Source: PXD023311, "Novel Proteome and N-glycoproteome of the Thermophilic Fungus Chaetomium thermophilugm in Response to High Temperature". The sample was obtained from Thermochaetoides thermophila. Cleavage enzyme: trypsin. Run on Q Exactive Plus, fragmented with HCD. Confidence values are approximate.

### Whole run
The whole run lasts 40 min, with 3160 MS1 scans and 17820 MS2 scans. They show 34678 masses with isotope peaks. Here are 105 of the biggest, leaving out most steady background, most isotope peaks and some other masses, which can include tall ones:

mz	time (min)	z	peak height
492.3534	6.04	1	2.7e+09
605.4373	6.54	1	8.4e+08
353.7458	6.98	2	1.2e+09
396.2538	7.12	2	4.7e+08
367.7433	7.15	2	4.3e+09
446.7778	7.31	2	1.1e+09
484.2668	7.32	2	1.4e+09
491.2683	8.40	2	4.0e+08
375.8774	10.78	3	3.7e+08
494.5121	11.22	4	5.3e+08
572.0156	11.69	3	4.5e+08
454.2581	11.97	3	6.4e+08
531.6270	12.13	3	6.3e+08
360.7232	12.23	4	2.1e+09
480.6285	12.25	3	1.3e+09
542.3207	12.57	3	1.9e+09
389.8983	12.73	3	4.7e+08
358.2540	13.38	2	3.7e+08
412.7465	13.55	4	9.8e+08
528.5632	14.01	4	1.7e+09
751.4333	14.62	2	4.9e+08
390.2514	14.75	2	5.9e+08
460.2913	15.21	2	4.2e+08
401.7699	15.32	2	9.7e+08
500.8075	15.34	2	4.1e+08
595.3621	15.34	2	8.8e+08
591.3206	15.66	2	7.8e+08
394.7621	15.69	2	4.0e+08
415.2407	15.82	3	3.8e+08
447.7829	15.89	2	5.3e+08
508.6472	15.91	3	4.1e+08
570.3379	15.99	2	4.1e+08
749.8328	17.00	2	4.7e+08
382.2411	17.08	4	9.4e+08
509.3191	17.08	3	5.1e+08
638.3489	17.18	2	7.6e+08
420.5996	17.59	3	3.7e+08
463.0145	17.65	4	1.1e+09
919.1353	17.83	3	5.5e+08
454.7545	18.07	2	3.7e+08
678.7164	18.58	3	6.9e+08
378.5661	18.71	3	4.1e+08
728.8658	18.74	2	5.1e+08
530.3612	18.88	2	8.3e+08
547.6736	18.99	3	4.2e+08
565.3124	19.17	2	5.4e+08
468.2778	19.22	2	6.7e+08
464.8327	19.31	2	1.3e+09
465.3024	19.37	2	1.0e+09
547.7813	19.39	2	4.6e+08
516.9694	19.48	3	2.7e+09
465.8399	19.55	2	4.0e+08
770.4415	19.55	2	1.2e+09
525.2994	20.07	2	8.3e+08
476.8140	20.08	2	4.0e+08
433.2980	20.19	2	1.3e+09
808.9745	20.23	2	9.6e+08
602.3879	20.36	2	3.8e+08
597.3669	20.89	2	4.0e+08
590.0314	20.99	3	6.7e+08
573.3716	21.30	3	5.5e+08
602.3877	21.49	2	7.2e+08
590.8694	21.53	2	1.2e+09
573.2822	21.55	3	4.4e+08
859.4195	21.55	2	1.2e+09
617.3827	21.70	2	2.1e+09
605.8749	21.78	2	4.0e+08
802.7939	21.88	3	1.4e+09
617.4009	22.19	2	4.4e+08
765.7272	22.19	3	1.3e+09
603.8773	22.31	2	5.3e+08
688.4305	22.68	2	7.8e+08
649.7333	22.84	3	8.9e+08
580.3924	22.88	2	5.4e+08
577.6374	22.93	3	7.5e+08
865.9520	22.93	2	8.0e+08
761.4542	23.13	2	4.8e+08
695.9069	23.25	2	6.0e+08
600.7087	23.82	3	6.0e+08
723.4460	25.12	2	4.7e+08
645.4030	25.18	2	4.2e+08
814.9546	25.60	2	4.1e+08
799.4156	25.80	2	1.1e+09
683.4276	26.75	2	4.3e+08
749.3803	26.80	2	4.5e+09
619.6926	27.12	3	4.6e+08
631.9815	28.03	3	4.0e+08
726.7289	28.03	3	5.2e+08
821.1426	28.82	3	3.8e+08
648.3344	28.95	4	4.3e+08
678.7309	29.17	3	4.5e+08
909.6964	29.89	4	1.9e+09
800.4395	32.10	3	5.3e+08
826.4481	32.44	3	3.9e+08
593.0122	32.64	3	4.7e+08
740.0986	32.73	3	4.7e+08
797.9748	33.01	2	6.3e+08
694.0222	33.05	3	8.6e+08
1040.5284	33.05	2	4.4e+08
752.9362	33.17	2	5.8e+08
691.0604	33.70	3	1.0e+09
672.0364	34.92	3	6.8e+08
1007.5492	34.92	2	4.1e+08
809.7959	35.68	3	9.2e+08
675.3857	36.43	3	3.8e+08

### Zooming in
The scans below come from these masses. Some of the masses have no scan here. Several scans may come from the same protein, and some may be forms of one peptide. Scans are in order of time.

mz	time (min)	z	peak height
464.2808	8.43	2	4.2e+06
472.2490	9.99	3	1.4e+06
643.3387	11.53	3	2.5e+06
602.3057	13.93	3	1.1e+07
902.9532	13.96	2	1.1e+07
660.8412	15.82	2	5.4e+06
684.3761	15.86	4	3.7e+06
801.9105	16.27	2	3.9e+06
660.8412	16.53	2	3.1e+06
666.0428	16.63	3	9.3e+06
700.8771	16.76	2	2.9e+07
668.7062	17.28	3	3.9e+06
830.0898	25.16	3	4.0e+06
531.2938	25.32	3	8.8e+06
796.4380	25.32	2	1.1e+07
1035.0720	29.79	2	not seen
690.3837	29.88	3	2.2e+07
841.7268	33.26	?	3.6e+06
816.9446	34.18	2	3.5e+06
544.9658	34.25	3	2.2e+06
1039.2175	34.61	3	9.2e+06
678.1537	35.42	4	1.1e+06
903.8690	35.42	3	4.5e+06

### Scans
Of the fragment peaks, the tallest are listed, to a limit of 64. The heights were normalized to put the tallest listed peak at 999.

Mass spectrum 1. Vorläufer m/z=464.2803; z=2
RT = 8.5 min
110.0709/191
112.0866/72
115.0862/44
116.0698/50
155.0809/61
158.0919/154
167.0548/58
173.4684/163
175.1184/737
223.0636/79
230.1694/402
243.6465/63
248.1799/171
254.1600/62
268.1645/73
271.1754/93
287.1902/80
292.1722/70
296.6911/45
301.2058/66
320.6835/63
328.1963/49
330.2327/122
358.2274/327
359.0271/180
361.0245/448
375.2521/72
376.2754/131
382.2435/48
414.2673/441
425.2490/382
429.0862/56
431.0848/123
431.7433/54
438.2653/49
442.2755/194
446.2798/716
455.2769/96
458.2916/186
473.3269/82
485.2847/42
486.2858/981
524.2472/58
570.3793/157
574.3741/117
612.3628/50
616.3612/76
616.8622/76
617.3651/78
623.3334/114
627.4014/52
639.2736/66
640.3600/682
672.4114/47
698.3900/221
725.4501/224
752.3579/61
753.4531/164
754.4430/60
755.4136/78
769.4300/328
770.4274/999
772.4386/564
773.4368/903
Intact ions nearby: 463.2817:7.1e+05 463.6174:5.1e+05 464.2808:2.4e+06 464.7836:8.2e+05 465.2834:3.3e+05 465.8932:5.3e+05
Proposed peptide: (tmt)-GAQPGLR
Confidence in the match: probable
Protein: DNA damage-binding protein CMR1 (CTHT_0049270, G0SB86, Chaetomium thermophilum)
Annotation:
imm R-NH3	112.09
y1-NH3+	158.09
y1+	175.12
whole tag	230.17
internal PGL	268.16
y2-NH3+	271.18
b1+	287.19
y3-NH3+	328.20
a2+	330.23
b2+	358.23
y4-NH3+	425.25
y4+	442.28
precursor-H2O++	455.28
a3+	458.29
b3+	486.29
a5+	612.36
b5-NH3+	623.33
b5+	640.36

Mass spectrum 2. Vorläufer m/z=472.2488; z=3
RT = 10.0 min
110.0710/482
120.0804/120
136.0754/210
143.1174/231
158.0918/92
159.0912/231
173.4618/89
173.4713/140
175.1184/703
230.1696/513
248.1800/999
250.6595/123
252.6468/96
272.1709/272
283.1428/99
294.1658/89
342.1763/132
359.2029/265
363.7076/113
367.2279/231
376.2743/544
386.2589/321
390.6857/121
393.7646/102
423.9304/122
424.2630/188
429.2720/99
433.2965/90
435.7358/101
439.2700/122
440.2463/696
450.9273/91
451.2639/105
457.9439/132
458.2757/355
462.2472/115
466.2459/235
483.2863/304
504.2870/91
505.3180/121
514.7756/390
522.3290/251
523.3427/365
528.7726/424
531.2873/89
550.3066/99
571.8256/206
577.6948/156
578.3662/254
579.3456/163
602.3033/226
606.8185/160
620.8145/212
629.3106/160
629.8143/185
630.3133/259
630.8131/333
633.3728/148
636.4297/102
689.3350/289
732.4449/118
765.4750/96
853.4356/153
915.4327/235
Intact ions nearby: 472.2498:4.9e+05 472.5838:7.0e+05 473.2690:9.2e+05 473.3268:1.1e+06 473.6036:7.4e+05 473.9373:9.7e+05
Proposed peptide: (tmt)-NRPESGWPSR
Confidence in the match: secure
Protein: Putative ATP-binding cassette (ABC) transporter protein (CTHT_0069560, G0SHC7, Chaetomium thermophilum)
Annotation:
y1-NH3+	158.09
imm W	159.09
y1+	175.12
whole tag	230.17
b2++	250.66
y3-NH3+	342.18
y3+	359.20
b4++	363.71
b6++	435.74
precursor-H2O+++	466.25
b2-NH3+	483.29
b7++	528.77
y5+	602.30
b9++	620.81
y6+	689.34
b6-NH3+	853.44
y8+	915.43

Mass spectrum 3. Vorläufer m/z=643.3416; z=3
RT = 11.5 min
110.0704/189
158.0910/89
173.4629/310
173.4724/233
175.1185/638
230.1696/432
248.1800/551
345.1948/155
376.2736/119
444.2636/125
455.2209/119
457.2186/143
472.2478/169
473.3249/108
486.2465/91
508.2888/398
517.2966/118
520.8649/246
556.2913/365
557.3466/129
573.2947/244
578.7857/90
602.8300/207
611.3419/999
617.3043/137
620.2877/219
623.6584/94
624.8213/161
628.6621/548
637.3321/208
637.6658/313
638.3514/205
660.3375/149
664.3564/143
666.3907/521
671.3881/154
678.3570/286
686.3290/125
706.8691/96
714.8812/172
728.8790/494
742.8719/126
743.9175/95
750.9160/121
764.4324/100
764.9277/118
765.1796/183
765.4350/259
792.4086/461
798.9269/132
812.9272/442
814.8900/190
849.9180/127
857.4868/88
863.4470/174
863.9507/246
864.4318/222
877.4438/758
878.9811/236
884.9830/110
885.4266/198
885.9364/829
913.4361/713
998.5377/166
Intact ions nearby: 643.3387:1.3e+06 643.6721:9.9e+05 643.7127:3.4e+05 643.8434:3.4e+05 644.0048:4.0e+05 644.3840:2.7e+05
Proposed peptide: (tmt)-DVLNTSRPNETPAER
Confidence in the match: probable
Protein: Putative rho-GTPase-activating protein (CTHT_0029220, G0S834, Chaetomium thermophilum)
Annotation:
y1-NH3+	158.09
y1+	175.12
whole tag	230.17
b1+	345.19
b2+	444.26
y4-NH3+	455.22
y8++	457.22
y4+	472.25
b7++	508.29
b3+	557.35
y5+	573.29
y10++	578.79
precursor-H2O+++	637.33
precursor-NH3+++	637.67
b4+	671.39
b10++	678.36
y12++	686.33
b11++	728.88
y13++	742.87
y14++	792.41
b13++	812.93
b14++	877.44
y8+	913.44
b7-NH3+	998.54

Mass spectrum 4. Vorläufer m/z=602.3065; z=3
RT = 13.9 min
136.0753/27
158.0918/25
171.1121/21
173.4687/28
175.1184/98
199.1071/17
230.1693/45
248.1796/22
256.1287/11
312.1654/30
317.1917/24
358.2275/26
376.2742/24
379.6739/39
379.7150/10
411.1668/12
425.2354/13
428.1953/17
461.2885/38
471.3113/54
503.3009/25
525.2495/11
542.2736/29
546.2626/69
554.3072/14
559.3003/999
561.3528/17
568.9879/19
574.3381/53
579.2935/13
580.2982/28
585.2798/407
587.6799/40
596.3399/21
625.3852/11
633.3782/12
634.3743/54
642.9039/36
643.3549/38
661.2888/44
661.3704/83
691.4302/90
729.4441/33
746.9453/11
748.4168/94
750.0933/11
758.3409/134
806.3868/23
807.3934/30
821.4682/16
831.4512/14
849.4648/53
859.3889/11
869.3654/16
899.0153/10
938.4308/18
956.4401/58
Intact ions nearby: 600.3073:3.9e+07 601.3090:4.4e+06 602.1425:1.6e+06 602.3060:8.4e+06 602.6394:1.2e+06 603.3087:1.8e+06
Proposed peptide: (tmt)-QIYNTPTPDGGDAAR
Confidence in the match: secure
Protein: Putative rho-GTPase-activating protein (CTHT_0029220, G0S834, Chaetomium thermophilum)
Annotation:
imm Y	136.08
y1-NH3+	158.09
y1+	175.12
whole tag	230.17
y3+	317.19
b1+	358.23
y8++	379.67
b2+	471.31
y6+	546.26
b3+	634.37
y7+	661.29
b4+	748.42
y8+	758.34
a5+	821.47
b5-H2O+	831.45
b5+	849.46
y9+	859.39
y10-H2O+	938.43
y10+	956.44

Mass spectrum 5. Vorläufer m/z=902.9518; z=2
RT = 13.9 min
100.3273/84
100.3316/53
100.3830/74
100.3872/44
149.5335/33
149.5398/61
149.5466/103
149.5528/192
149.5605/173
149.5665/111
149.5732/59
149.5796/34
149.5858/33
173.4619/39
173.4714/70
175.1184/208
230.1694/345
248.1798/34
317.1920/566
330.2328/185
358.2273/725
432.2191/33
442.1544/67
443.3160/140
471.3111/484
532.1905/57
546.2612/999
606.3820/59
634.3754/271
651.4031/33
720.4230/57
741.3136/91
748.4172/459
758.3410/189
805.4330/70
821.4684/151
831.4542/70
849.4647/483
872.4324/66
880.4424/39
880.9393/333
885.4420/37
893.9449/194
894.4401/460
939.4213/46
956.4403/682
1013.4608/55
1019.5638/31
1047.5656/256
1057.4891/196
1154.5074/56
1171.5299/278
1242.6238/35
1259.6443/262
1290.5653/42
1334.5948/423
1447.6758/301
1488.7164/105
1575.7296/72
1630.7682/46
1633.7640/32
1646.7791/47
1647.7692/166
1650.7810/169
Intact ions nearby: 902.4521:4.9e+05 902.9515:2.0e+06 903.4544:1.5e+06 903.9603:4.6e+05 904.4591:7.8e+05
Same neutral mass as scan 4, in a different charge state and at about the same time. Recurring here: scan 4's b3+, b4+, b5+, y1+, y3+, y6+, y8+ and y10+.
Proposed peptide: (tmt)-QIYNTPTPDGGDAAR
Confidence in the match: secure
Protein: Putative rho-GTPase-activating protein (CTHT_0029220, G0S834, Chaetomium thermophilum)
Annotation:
y1+	175.12
whole tag	230.17
y3+	317.19
a1+	330.23
b1+	358.23
y4+	432.22
internal PDGGD	442.15
a2+	443.32
b2+	471.31
y6+	546.26
a3+	606.38
b3+	634.38
a4+	720.42
y8-NH3+	741.31
b4+	748.42
y8+	758.34
a5+	821.47
b5-H2O+	831.45
b5+	849.46
precursor-H2O++	893.94
precursor-NH3++	894.44
y10-NH3+	939.42
y10+	956.44
a7+	1019.56
b7+	1047.57
y11+	1057.49
y12-NH3+	1154.51
y12+	1171.53
b9-NH3+	1242.62
b9+	1259.64
y13+	1334.59
y14+	1447.68
b12+	1488.72

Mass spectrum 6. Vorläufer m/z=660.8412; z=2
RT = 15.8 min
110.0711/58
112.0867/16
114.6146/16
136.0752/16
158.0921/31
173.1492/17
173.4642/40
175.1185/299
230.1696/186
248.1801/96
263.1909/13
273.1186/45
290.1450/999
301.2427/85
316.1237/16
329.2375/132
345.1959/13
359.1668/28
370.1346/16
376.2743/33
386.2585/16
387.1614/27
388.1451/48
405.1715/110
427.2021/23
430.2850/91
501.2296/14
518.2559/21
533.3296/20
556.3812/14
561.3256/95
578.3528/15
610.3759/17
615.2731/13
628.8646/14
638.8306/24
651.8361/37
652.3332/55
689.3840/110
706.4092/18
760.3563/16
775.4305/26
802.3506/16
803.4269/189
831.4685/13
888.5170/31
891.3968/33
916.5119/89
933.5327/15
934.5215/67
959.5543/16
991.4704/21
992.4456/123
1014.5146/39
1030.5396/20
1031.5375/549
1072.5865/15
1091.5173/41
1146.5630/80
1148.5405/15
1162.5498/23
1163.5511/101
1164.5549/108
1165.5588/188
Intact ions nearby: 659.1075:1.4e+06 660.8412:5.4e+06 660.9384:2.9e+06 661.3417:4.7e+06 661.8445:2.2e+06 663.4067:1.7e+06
Proposed peptide: (tmt)-VTMQNLN(deam)DR
Confidence in the match: secure
Protein: Keratin, type I cytoskeletal 10 (KRT10, P13645, Homo sapiens) (or a close relative), a common contaminant
Annotation:
imm R-NH3	112.09
y1-NH3+	158.09
y1+	175.12
whole tag	230.17
y2-NH3+	273.12
y2+	290.15
a1+	301.24
b1+	329.24
y3-H2O+	387.16
y3-NH3+	388.15
y3+	405.17
b2+	430.29
y4-NH3+	501.23
y4+	518.26
a3+	533.33
b3+	561.33
y5-NH3+	615.27
precursor-H2O++	651.84
precursor-NH3++	652.33
b4+	689.38
y6+	760.36
a5+	775.43
b5+	803.43
a6+	888.52
y7+	891.40
b6+	916.51
y8+	992.45
b7-NH3+	1014.51
b7+	1031.54
b8+	1146.56

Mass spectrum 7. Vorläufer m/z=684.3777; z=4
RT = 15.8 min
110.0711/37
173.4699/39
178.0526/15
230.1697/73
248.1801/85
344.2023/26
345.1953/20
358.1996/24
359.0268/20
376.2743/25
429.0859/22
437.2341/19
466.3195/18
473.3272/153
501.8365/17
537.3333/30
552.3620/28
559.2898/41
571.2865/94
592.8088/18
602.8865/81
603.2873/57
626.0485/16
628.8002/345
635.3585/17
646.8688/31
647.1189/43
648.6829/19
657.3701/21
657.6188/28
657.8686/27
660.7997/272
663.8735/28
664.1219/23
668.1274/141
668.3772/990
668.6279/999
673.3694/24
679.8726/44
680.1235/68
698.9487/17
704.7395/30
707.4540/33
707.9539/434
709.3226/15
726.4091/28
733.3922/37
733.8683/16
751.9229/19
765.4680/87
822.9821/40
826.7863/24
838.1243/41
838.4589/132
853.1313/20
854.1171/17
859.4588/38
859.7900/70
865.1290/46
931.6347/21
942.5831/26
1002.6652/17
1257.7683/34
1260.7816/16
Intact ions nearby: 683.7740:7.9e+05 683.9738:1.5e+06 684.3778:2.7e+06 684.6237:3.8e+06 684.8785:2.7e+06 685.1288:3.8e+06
Proposed peptide: (tmt)-DVDRM(ox)EVDDPITTATK(tmt)PK(tmt)
Confidence in the match: secure
Protein: Ubiquitin-like domain-containing protein (CTHT_0006060, G0RYB1, Chaetomium thermophilum)
Annotation:
whole tag	230.17
b1+	345.20
b4++	358.20
y1+	376.27
y4++	466.32
y2+	473.33
y5++	501.84
y6++	552.36
b3+	559.29
y7++	602.89
b8++	603.29
b9++	660.80
precursor-CH4SO++++	668.38
precursor-CH4SO++++ isotope	668.63
precursor-H2O++++	679.87
precursor-NH3++++	680.12
y9-H2O++	698.95
y9++	707.95
b10++	709.32
y10++	765.47
y11++	822.98
y4+	931.63
y5+	1002.67

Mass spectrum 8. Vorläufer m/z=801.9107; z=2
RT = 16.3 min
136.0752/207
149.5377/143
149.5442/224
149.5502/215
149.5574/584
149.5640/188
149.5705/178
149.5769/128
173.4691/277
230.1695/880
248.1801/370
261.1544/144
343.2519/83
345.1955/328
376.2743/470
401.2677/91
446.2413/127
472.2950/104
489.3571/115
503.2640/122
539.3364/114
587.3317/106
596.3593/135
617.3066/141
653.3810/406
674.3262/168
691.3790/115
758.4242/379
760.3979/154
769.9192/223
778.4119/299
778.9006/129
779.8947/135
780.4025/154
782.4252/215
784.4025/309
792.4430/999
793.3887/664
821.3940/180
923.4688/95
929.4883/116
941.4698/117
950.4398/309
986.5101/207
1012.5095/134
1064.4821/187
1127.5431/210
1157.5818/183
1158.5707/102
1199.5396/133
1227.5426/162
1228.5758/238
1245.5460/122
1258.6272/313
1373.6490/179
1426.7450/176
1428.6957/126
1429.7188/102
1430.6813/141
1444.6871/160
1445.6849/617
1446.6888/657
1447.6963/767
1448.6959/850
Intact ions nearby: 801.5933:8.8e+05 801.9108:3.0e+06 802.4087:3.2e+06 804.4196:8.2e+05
Proposed peptide: (tmt)-DTGNGFEGGYK(tmt)
Confidence in the match: secure
Protein: Meiotically up-regulated protein Msb1/Mug8 domain-containing protein (CTHT_0057410, G0SCJ0, Chaetomium thermophilum)
Annotation:
imm Y	136.08
whole tag	230.17
b1+	345.20
y1+	376.27
b2+	446.24
b3+	503.26
y2+	539.34
y3+	596.36
b4+	617.31
y4+	653.38
b5+	674.33
y5+	782.43
precursor-NH3++	793.39
b6+	821.39
y6+	929.49
b7+	950.44
y7+	986.51
b9+	1064.48
y9+	1157.58
b10+	1227.54
y10+	1258.63

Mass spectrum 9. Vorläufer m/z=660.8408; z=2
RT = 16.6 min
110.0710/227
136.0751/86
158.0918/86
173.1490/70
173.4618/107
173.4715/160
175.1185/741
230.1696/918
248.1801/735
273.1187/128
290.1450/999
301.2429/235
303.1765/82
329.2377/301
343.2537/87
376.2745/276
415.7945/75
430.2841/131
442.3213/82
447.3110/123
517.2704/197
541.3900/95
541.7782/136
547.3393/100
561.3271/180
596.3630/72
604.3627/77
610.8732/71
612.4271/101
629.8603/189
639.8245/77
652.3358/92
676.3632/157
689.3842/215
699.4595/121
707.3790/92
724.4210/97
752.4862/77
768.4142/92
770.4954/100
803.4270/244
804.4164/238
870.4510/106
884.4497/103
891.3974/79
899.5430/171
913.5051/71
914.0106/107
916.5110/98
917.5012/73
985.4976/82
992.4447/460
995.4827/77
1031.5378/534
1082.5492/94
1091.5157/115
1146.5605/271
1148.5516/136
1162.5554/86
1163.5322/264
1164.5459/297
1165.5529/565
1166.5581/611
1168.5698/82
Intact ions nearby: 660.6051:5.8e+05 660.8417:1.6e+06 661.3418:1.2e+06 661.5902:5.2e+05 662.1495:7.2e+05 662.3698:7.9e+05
The same precursor as scan 6. Shared peaks include that scan's b5+, b6+, b7+, b8+, y1+, y2+, y7+ and y8+.
Proposed peptide: (tmt)-VTMQNLN(deam)DR
Confidence in the match: probable
Protein: Keratin, type I cytoskeletal 10 (KRT10, P13645, Homo sapiens) (or a close relative), a common contaminant
Annotation:
y1-NH3+	158.09
y1+	175.12
whole tag	230.17
y2-NH3+	273.12
y2+	290.15
a1+	301.24
b1+	329.24
b2+	430.28
b3+	561.33
b4+	689.38
b5+	803.43
y7+	891.40
b6+	916.51
y8+	992.44
b7+	1031.54
b8+	1146.56

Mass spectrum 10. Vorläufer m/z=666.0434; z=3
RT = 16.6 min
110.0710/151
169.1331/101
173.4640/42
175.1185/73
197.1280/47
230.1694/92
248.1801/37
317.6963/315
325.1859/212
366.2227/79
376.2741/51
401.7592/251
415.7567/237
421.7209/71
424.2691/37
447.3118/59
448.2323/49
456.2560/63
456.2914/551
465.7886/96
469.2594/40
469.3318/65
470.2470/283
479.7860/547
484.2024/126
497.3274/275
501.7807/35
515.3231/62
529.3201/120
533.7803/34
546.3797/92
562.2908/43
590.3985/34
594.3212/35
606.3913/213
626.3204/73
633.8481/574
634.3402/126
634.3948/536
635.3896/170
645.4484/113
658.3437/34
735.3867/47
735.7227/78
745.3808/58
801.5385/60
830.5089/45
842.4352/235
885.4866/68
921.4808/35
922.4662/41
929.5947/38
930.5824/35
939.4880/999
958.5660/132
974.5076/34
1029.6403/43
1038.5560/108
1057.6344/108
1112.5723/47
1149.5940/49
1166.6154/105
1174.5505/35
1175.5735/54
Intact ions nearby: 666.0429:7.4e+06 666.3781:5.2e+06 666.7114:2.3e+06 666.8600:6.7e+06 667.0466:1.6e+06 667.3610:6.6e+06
Proposed peptide: (tmt)-GPLHPVQVPPSSDPIAR
Confidence in the match: secure
Protein: Mitochondrial ribosomal protein l7-like protein (CTHT_0062090, G0SE17, Chaetomium thermophilum)
Annotation:
imm H	110.07
internal PV-CO	169.13
y1+	175.12
internal PV	197.13
whole tag	230.17
b4++	317.70
internal PVQ	325.19
b5++	366.22
b6++	415.76
y8++	421.72
y4+	456.29
a3+	469.33
y9++	470.25
b7++	479.79
internal PPSSD	484.20
b3+	497.33
b8++	529.32
y6+	658.34
y7+	745.38
b6+	830.51
y8+	842.44
y9-H2O+	921.48
y9-NH3+	922.47
y9+	939.49
b7+	958.57
a8+	1029.64
y10+	1038.56
b8+	1057.63
y11-NH3+	1149.59
y11+	1166.62

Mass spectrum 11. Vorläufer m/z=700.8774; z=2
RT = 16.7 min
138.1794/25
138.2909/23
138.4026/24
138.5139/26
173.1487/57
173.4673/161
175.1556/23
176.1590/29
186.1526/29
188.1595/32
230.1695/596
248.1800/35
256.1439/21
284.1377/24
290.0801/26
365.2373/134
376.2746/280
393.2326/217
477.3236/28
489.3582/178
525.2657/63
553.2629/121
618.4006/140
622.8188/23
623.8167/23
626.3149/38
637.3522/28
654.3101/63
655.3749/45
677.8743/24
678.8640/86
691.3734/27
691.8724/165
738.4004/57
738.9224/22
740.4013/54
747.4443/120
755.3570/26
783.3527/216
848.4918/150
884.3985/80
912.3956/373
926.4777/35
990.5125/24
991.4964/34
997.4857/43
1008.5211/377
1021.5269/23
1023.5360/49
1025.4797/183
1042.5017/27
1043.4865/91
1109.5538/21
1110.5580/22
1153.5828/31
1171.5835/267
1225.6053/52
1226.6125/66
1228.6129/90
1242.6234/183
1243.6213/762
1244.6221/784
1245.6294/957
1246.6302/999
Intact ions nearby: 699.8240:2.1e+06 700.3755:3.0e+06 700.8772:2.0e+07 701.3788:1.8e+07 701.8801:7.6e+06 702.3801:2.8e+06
Proposed peptide: (tmt)-YC(cam)TEELK(tmt)
Confidence in the match: secure
Protein: Meiotically up-regulated protein Msb1/Mug8 domain-containing protein (CTHT_0057410, G0SCJ0, Chaetomium thermophilum)
Annotation:
whole tag	230.17
a1+	365.24
y1+	376.27
b1+	393.23
y2+	489.36
a2+	525.27
b2+	553.26
y3+	618.40
a3+	626.31
b3+	654.31
precursor-H2O++	691.87
y4+	747.44
a4+	755.36
b4+	783.35
y5+	848.49
a5+	884.40
b5+	912.40
y6-H2O+	990.51
y6-NH3+	991.50
a6+	997.49
y6+	1008.52
b6+	1025.48

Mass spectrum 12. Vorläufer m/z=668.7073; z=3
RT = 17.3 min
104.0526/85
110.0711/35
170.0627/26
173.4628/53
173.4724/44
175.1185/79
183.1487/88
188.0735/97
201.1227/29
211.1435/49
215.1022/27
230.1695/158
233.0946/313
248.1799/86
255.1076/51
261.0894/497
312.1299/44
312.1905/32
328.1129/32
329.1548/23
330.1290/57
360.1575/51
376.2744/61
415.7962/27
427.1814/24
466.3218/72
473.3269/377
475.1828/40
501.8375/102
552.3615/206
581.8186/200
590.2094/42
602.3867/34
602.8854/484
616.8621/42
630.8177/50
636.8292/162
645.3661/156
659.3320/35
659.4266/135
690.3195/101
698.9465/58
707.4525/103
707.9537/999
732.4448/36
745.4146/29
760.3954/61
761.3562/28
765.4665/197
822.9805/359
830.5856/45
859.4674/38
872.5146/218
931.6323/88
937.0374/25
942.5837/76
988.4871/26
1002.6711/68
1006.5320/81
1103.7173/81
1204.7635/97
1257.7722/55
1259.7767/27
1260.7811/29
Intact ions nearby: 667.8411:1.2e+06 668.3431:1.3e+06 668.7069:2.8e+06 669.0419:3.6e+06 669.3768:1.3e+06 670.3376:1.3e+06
Relative to scan 7, this peptide measures about 730.38 Da lighter. Recurring here: scan 7's y4++, y5+, y5++, y6++, y7++, y9++, y10++ and y11++.
Proposed peptide: MEVDDPITTATK(tmt)PK(tmt)
Confidence in the match: secure
Protein: Ubiquitin-like domain-containing protein (CTHT_0006060, G0RYB1, Chaetomium thermophilum)
Annotation:
imm M	104.05
internal PI-CO	183.15
internal PI	211.14
internal VD	215.10
whole tag	230.17
a2+	233.09
b2+	261.09
internal PIT	312.19
internal DDP	328.11
internal VDD	330.13
b3+	360.16
y1+	376.27
y3++	415.80
internal VDDP	427.18
y4++	466.32
y2+	473.33
b4+	475.18
y5++	501.84
y6++	552.36
b5+	590.21
y7++	602.89
y8++	659.43
y9-H2O++	698.95
y9++	707.95
y10++	765.47
y11++	822.98
y3+	830.59
y12++	872.51
y4+	931.63
y13++	937.04
y5+	1002.67
y6+	1103.72
y7+	1204.76

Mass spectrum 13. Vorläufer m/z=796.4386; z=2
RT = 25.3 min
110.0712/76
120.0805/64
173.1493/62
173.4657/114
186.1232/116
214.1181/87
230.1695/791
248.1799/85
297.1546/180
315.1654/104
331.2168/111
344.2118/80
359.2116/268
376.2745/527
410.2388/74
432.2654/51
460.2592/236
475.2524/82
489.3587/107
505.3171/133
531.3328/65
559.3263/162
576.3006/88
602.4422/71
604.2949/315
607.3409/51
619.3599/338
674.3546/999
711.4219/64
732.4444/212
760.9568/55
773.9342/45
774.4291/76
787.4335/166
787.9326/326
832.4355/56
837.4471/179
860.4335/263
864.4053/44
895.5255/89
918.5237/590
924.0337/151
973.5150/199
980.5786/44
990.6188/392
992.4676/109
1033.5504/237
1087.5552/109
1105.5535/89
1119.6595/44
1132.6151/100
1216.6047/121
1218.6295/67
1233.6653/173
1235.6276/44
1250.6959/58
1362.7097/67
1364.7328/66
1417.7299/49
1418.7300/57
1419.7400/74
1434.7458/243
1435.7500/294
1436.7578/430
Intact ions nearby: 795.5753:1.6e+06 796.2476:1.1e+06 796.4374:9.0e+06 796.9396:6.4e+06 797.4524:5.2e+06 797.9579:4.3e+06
Proposed peptide: (tmt)-ETVDWLNEK(tmt)
Confidence in the match: secure
Protein: Meiotically up-regulated protein Msb1/Mug8 domain-containing protein (CTHT_0057410, G0SCJ0, Chaetomium thermophilum)
Annotation:
whole tag	230.17
a1+	331.22
b1+	359.21
y1+	376.27
a2+	432.27
b2+	460.26
y2+	505.32
a3+	531.33
b3+	559.33
y3+	619.36
b4+	674.35
y4+	732.44
precursor-H2O++	787.43
precursor-NH3++	787.93
a5+	832.44
b5+	860.43
y5+	918.52
b6+	973.52
y6+	1033.55
b7+	1087.56
y7+	1132.62
b8+	1216.60
y8+	1233.67

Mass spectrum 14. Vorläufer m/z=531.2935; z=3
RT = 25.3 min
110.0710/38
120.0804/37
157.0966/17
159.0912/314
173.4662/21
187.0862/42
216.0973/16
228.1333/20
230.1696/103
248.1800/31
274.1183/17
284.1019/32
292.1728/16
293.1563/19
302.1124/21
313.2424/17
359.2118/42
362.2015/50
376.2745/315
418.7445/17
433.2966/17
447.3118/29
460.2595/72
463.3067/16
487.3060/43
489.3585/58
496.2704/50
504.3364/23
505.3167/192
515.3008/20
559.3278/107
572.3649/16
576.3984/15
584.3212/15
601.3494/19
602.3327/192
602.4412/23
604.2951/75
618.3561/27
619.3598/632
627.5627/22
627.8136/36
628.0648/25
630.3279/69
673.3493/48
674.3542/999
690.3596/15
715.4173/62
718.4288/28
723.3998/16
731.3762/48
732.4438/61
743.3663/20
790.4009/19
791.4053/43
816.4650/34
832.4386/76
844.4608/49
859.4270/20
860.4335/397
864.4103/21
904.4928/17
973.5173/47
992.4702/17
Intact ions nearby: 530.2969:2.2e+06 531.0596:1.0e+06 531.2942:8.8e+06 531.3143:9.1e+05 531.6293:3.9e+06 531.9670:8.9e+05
The same neutral mass as scan 13, in a different charge state and at about the same time. Recurring here: scan 13's b3+, b4+, b5+, b6+, y1+, y2+, y3+ and y4+.
Proposed peptide: (tmt)-ETVDWLNEK(tmt)
Confidence in the match: secure
Protein: Meiotically up-regulated protein Msb1/Mug8 domain-containing protein (CTHT_0057410, G0SCJ0, Chaetomium thermophilum)
Annotation:
imm W	159.09
internal LN	228.13
whole tag	230.17
internal DW-CO	274.12
internal DW	302.11
b1+	359.21
y1+	376.27
b2+	460.26
y2-H2O+	487.31
y2+	505.32
b3+	559.33
y3-H2O+	601.35
y3-NH3+	602.33
y3+	619.36
b4+	674.35
y4-NH3+	715.42
y4+	732.44
a5+	832.44
b5+	860.43
b6+	973.52

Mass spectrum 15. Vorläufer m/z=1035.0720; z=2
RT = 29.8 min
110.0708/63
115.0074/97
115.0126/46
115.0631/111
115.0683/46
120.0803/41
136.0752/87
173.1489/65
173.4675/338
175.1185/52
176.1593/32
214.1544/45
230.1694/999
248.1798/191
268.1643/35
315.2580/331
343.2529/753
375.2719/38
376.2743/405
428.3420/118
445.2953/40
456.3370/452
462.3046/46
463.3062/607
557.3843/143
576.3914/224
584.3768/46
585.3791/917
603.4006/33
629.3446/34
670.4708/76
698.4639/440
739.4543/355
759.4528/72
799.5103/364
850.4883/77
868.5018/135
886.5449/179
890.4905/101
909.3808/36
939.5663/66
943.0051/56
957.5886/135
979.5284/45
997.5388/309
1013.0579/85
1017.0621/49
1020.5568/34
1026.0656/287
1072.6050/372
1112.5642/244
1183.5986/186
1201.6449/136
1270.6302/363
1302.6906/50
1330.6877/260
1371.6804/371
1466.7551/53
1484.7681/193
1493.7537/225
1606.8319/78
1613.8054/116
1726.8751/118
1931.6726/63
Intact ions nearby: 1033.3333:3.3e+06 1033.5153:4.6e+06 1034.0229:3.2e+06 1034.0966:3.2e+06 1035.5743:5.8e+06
Proposed peptide: (tmt)-LIELTSADEEYISK(tmt)
Confidence in the match: secure
Protein: Putative rho-GTPase-activating protein (CTHT_0029220, G0S834, Chaetomium thermophilum)
Annotation:
imm Y	136.08
whole tag	230.17
a1+	315.26
b1+	343.25
y1+	376.27
a2+	428.34
y2-H2O+	445.30
b2+	456.34
y2+	463.31
a3+	557.38
y3+	576.39
b3+	585.38
a4+	670.47
b4+	698.46
y4+	739.45
b5+	799.51
y5-H2O+	850.49
y5+	868.50
b6+	886.54
b7-H2O+	939.57
b7+	957.59
y6-H2O+	979.53
y6+	997.54
precursor-H2O++	1026.07
b8+	1072.61
y7+	1112.56
y8+	1183.60
b9+	1201.64
y9+	1270.63
a10+	1302.69
b10+	1330.69
y10+	1371.68
y11-H2O+	1466.76
y11+	1484.77
b11+	1493.75
b12+	1606.83
y12+	1613.81
y13+	1726.88

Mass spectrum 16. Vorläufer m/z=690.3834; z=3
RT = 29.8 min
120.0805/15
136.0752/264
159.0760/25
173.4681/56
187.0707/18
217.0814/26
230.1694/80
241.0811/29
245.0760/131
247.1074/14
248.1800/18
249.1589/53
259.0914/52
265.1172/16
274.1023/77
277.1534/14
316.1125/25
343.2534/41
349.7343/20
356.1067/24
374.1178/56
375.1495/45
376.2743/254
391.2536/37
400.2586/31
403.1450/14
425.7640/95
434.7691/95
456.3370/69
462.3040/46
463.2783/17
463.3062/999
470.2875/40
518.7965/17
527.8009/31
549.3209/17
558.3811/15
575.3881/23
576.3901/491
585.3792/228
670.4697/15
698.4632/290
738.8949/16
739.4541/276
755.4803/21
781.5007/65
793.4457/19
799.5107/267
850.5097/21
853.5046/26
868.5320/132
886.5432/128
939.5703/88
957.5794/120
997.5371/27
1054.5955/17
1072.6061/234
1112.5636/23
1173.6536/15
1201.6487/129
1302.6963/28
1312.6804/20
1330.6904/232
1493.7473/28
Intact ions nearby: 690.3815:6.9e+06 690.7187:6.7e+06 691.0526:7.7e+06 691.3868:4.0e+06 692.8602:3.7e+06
Same neutral mass as scan 15, in a different charge state and at about the same time. The peaks in common include scan 15's b10+, b11+, y1+, y2+, y3+, y4+, y6+ and y7+.
Proposed peptide: (tmt)-LIELTSADEEYISK(tmt)
Confidence in the match: secure
Protein: Putative rho-GTPase-activating protein (CTHT_0029220, G0S834, Chaetomium thermophilum)
Annotation:
imm Y	136.08
internal SA	159.08
internal AD	187.07
internal DE-CO	217.08
whole tag	230.17
internal EE-H2O	241.08
internal DE	245.08
internal YI-CO	249.16
internal EE	259.09
internal SAD	274.10
internal YI	277.15
internal ADE	316.11
b1+	343.25
internal DEE-H2O	356.11
internal DEE	374.12
internal TSAD	375.15
y1+	376.27
internal SADE	403.15
b2+	456.34
y2+	463.31
y3-H2O+	558.38
y3+	576.39
b3+	585.38
a4+	670.47
b4+	698.46
y4+	739.45
b5-H2O+	781.50
b5+	799.51
b6-H2O+	868.53
b6+	886.54
b7-H2O+	939.57
b7+	957.58
y6+	997.54
b8-H2O+	1054.60
b8+	1072.61
y7+	1112.56
a9+	1173.65
b9+	1201.65
a10+	1302.70
b10-H2O+	1312.68
b10+	1330.69
b11+	1493.75

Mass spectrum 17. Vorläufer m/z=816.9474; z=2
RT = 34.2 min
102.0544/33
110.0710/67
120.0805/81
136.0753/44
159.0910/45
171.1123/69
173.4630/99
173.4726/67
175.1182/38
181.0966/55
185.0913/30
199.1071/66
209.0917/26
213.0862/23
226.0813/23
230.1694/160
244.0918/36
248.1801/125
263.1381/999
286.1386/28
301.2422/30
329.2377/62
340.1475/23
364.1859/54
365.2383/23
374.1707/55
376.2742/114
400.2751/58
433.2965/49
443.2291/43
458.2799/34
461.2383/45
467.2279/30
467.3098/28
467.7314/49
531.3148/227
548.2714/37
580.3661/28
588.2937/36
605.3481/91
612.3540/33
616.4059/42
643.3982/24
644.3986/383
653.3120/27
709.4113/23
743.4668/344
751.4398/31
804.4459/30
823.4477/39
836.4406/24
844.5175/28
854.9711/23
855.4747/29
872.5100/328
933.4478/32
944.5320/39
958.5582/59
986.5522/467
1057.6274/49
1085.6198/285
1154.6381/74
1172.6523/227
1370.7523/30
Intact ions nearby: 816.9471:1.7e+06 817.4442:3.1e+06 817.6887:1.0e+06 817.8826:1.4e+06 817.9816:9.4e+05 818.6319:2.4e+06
Proposed peptide: (tmt)-VAMIVENVSPTPF
Confidence in the match: secure
Protein: Meiotically up-regulated protein Msb1/Mug8 domain-containing protein (CTHT_0057410, G0SCJ0, Chaetomium thermophilum)
Annotation:
imm E	102.05
imm F	120.08
internal PT-CO	171.11
internal PT-H2O	181.10
internal SP	185.09
internal PT	199.11
internal EN-H2O	226.08
whole tag	230.17
internal EN	244.09
y2+	263.14
internal SPT	286.14
a1+	301.24
b1+	329.24
y3+	364.19
b2+	400.28
y4-H2O+	443.23
y4+	461.24
b3+	531.31
y5+	548.27
a4+	616.41
b4+	644.40
b5+	743.47
a6+	844.52
b6+	872.51
a7+	958.56
b7+	986.55
a8+	1057.63
b8+	1085.62
b9-H2O+	1154.64
b9+	1172.65
b11+	1370.75

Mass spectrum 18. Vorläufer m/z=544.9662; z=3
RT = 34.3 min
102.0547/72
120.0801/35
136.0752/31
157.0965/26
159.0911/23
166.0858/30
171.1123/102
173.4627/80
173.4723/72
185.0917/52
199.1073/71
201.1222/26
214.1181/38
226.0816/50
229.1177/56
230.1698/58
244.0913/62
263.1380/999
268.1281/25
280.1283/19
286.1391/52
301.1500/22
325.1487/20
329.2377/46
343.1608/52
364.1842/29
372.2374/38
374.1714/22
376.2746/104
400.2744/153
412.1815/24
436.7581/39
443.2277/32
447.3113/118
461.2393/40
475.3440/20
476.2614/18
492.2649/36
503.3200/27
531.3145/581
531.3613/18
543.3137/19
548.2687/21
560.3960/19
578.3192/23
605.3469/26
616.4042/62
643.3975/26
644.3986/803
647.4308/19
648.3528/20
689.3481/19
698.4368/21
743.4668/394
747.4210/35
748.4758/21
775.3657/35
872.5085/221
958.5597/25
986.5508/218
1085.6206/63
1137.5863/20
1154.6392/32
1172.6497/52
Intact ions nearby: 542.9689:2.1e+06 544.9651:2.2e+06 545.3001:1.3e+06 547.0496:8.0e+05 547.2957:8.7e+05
The same neutral mass as scan 17, in a different charge state and at about the same time. The peaks in common include scan 17's b6+, b7+, b8+, b9+, y2+, y3+, y4+ and y5+.
Proposed peptide: (tmt)-VAMIVENVSPTPF
Confidence in the match: secure
Protein: Meiotically up-regulated protein Msb1/Mug8 domain-containing protein (CTHT_0057410, G0SCJ0, Chaetomium thermophilum)
Annotation:
imm E	102.05
imm F	120.08
internal SP-CO	157.10
y1+	166.09
internal PT-CO	171.11
internal SP	185.09
internal PT	199.11
internal VE-CO	201.12
internal NV	214.12
internal EN-H2O	226.08
internal VE	229.12
whole tag	230.17
internal EN	244.09
y2+	263.14
internal SPT-H2O	268.13
internal SPT	286.14
internal NVS	301.15
internal VEN-H2O	325.15
b1+	329.24
internal VEN	343.16
y3+	364.18
b2+	400.27
y4-H2O+	443.23
y4+	461.24
a3+	503.32
b3+	531.31
y5+	548.27
a4+	616.40
b4+	644.40
b5+	743.47
b6+	872.51
a7+	958.56
b7+	986.55
b8+	1085.62
b9-H2O+	1154.64
b9+	1172.65

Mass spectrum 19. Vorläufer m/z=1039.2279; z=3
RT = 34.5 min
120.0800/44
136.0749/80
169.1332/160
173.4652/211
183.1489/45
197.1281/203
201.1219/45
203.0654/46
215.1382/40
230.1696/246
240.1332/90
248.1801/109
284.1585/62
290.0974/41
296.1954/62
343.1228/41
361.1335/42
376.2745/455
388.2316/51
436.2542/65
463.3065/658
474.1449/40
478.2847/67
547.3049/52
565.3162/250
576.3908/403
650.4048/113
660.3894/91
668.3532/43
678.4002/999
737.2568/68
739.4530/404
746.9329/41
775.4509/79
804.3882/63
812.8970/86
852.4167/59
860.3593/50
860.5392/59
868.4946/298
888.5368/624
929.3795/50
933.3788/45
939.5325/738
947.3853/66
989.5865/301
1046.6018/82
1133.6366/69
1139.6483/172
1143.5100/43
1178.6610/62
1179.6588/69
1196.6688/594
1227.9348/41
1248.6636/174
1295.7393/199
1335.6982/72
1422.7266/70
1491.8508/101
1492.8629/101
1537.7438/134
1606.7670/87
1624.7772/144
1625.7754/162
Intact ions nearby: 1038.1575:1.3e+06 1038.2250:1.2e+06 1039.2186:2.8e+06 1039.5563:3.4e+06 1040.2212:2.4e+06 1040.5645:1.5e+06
Proposed peptide: (tmt)-TFSLPITGSDSSDSPVVGTVAEYLSK(tmt)
Confidence in the match: probable
Protein: Putative rho-GTPase-activating protein (CTHT_0029220, G0S834, Chaetomium thermophilum)
Annotation:
imm F	120.08
imm Y	136.07
internal PV-CO	169.13
internal PV	197.13
internal SL	201.12
internal SD	203.07
internal IT	215.14
whole tag	230.17
internal SPV	284.16
internal SDS	290.10
internal PVV	296.20
internal TGSD	361.13
y1+	376.27
y2+	463.31
b2+	478.28
b3-H2O+	547.30
b3+	565.32
y3+	576.39
a4+	650.40
b4-H2O+	660.39
b4+	678.40
y4+	739.45
b5+	775.45
a6+	860.54
y5+	868.49
b6+	888.54
y6+	939.53
b7+	989.59
b8+	1046.60
b9+	1133.64
y8+	1139.65
y9-H2O+	1178.66
y9-H2O+ isotope	1179.66
y9+	1196.67
b10+	1248.66
y10+	1295.74
b11+	1335.70
b12+	1422.73
y12+	1491.85
y12+ isotope	1492.86
b13+	1537.74
b14-H2O+	1606.77
b14+	1624.78
b14+ isotope	1625.78

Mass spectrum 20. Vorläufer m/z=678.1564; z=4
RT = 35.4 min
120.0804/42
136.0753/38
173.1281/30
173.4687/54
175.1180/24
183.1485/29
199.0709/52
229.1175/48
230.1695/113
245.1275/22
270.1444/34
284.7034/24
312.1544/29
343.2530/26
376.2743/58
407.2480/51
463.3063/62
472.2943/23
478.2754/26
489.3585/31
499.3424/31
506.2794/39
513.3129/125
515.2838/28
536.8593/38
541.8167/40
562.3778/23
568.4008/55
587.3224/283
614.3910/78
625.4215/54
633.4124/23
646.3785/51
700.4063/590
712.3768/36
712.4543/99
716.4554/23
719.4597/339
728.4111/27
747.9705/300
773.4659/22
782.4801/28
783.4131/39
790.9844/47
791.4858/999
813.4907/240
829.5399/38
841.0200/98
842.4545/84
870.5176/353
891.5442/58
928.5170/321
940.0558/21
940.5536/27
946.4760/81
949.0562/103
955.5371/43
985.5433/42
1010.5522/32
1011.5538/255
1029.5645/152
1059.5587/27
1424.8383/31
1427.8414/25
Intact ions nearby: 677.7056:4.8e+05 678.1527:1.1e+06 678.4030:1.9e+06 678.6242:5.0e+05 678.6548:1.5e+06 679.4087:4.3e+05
Proposed peptide: (tmt)-IEDLLDTVSGPIK(tmt)PFLPAIGR
Confidence in the match: probable
Protein: Uncharacterized protein (CTHT_0057550, G0SCK4, Chaetomium thermophilum)
Annotation:
imm F	120.08
y1+	175.12
internal DL	229.12
whole tag	230.17
internal PF	245.13
b1+	343.25
b2+	472.29
y5+	513.31
internal PIK(tmt)	568.40
b3+	587.32
y9++	614.39
internal GPIK(tmt)	625.42
b4+	700.41
y11++	719.46
y12++	747.97
y7+	773.47
y13-H2O++	782.48
y13++	791.49
b5+	813.49
y14++	841.02
y8+	870.52
y15++	891.54
b6+	928.52
y16-H2O++	940.06
y16-H2O++ isotope	940.55
y16++	949.06
b7-H2O+	1011.55
b7+	1029.56

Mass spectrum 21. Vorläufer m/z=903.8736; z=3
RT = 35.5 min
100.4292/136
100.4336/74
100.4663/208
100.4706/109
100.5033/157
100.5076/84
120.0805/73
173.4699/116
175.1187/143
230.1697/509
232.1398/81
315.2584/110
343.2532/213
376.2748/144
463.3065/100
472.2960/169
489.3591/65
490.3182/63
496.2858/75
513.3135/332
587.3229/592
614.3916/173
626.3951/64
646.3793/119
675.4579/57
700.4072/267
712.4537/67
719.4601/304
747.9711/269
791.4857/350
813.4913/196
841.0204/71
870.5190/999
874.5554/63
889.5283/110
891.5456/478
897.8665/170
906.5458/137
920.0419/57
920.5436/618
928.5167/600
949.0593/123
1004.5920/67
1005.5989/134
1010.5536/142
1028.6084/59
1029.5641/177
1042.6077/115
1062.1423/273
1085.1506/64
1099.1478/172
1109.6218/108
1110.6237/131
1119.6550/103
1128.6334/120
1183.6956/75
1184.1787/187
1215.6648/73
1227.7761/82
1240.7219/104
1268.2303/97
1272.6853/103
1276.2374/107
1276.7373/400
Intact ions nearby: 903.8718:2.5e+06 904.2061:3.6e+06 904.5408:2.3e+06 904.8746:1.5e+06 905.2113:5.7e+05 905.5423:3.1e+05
Same neutral mass as scan 20, at another charge and at about the same time. Recurring here: that scan's y8+, y9++, y11++, y12++, y13++, y14++, y15++ and y16++.
Proposed peptide: (tmt)-IEDLLDTVSGPIK(tmt)PFLPAIGR
Confidence in the match: probable
Protein: Uncharacterized protein (CTHT_0057550, G0SCK4, Chaetomium thermophilum)
Annotation:
imm F	120.08
y1+	175.12
whole tag	230.17
y2+	232.14
a1+	315.26
b1+	343.25
b2+	472.30
y5-NH3+	496.29
y5+	513.31
b3+	587.32
y9++	614.39
y6+	626.40
b4+	700.41
y11++	719.46
y12++	747.97
y13++	791.49
b5+	813.49
y14++	841.02
y8+	870.52
y15++	891.55
precursor-H2O+++	897.87
b13++	920.54
b6+	928.52
y16++	949.06
y17++	1005.60
b7+	1029.56
b15++	1042.61
y18++	1062.14
b16++	1099.15
b8-H2O+	1110.62
y19++	1119.66
b8+	1128.63
y20++	1184.18
b9+	1215.66
y9+	1227.78
b10+	1272.69

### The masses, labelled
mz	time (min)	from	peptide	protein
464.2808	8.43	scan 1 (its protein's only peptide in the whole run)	(tmt)-GAQPGLR	DNA damage-binding protein CMR1 (G0SB86) (rests on one peptide)
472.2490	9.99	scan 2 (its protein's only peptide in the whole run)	(tmt)-NRPESGWPSR	Putative ATP-binding cassette (ABC) transporter protein (G0SHC7) (rests on one peptide)
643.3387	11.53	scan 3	(tmt)-DVLNTSRPNETPAER	Putative rho-GTPase-activating protein (G0S834)
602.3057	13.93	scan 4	(tmt)-QIYNTPTPDGGDAAR	Putative rho-GTPase-activating protein (G0S834)
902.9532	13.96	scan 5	(tmt)-QIYNTPTPDGGDAAR	Putative rho-GTPase-activating protein (G0S834)
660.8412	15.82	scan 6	(tmt)-VTMQNLN(deam)DR	KRT10 of Homo sapiens (or a close relative), a contaminant
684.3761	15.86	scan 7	(tmt)-DVDRM(ox)EVDDPITTATK(tmt)PK(tmt)	Ubiquitin-like domain-containing protein (G0RYB1)
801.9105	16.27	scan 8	(tmt)-DTGNGFEGGYK(tmt)	Meiotically up-regulated protein Msb1/Mug8 domain-containing protein (G0SCJ0)
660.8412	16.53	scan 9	(tmt)-VTMQNLN(deam)DR	KRT10 of Homo sapiens (or a close relative), a contaminant
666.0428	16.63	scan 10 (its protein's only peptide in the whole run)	(tmt)-GPLHPVQVPPSSDPIAR	Mitochondrial ribosomal protein l7-like protein (G0SE17) (rests on one peptide)
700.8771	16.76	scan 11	(tmt)-YC(cam)TEELK(tmt)	Meiotically up-regulated protein Msb1/Mug8 domain-containing protein (G0SCJ0)
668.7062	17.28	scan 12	MEVDDPITTATK(tmt)PK(tmt)	Ubiquitin-like domain-containing protein (G0RYB1)
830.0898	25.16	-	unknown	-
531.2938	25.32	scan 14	(tmt)-ETVDWLNEK(tmt)	Meiotically up-regulated protein Msb1/Mug8 domain-containing protein (G0SCJ0)
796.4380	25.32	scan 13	(tmt)-ETVDWLNEK(tmt)	Meiotically up-regulated protein Msb1/Mug8 domain-containing protein (G0SCJ0)
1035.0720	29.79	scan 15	(tmt)-LIELTSADEEYISK(tmt)	Putative rho-GTPase-activating protein (G0S834)
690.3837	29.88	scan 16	(tmt)-LIELTSADEEYISK(tmt)	Putative rho-GTPase-activating protein (G0S834)
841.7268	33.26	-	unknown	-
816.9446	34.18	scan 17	(tmt)-VAMIVENVSPTPF	Meiotically up-regulated protein Msb1/Mug8 domain-containing protein (G0SCJ0)
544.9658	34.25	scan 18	(tmt)-VAMIVENVSPTPF	Meiotically up-regulated protein Msb1/Mug8 domain-containing protein (G0SCJ0)
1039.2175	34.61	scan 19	(tmt)-TFSLPITGSDSSDSPVVGTVAEYLSK(tmt)	Putative rho-GTPase-activating protein (G0S834)
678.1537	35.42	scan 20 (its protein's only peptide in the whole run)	(tmt)-IEDLLDTVSGPIK(tmt)PFLPAIGR	Uncharacterized protein (G0SCK4) (rests on one peptide)
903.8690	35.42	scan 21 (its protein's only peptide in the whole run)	(tmt)-IEDLLDTVSGPIK(tmt)PFLPAIGR	Uncharacterized protein (G0SCK4) (rests on one peptide)

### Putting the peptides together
- Scans 3, 4, 5, 15, 16 and 19: 4 peptides of Putative rho-GTPase-activating protein (CTHT_0029220, G0S834, Chaetomium thermophilum). These scans cover residues 305-330, 332-346, 564-578 and 607-620 of its 899 residues.
- Scans 7 and 12: 2 peptides of Ubiquitin-like domain-containing protein (CTHT_0006060, G0RYB1, Chaetomium thermophilum). These scans cover residues 207-224 of its 273 residues.
- Scans 8, 11, 13, 14, 17 and 18: 4 peptides of Meiotically up-regulated protein Msb1/Mug8 domain-containing protein (CTHT_0057410, G0SCJ0, Chaetomium thermophilum). These scans cover residues 53-59, 207-217, 277-289 and 612-620 of its 1063 residues.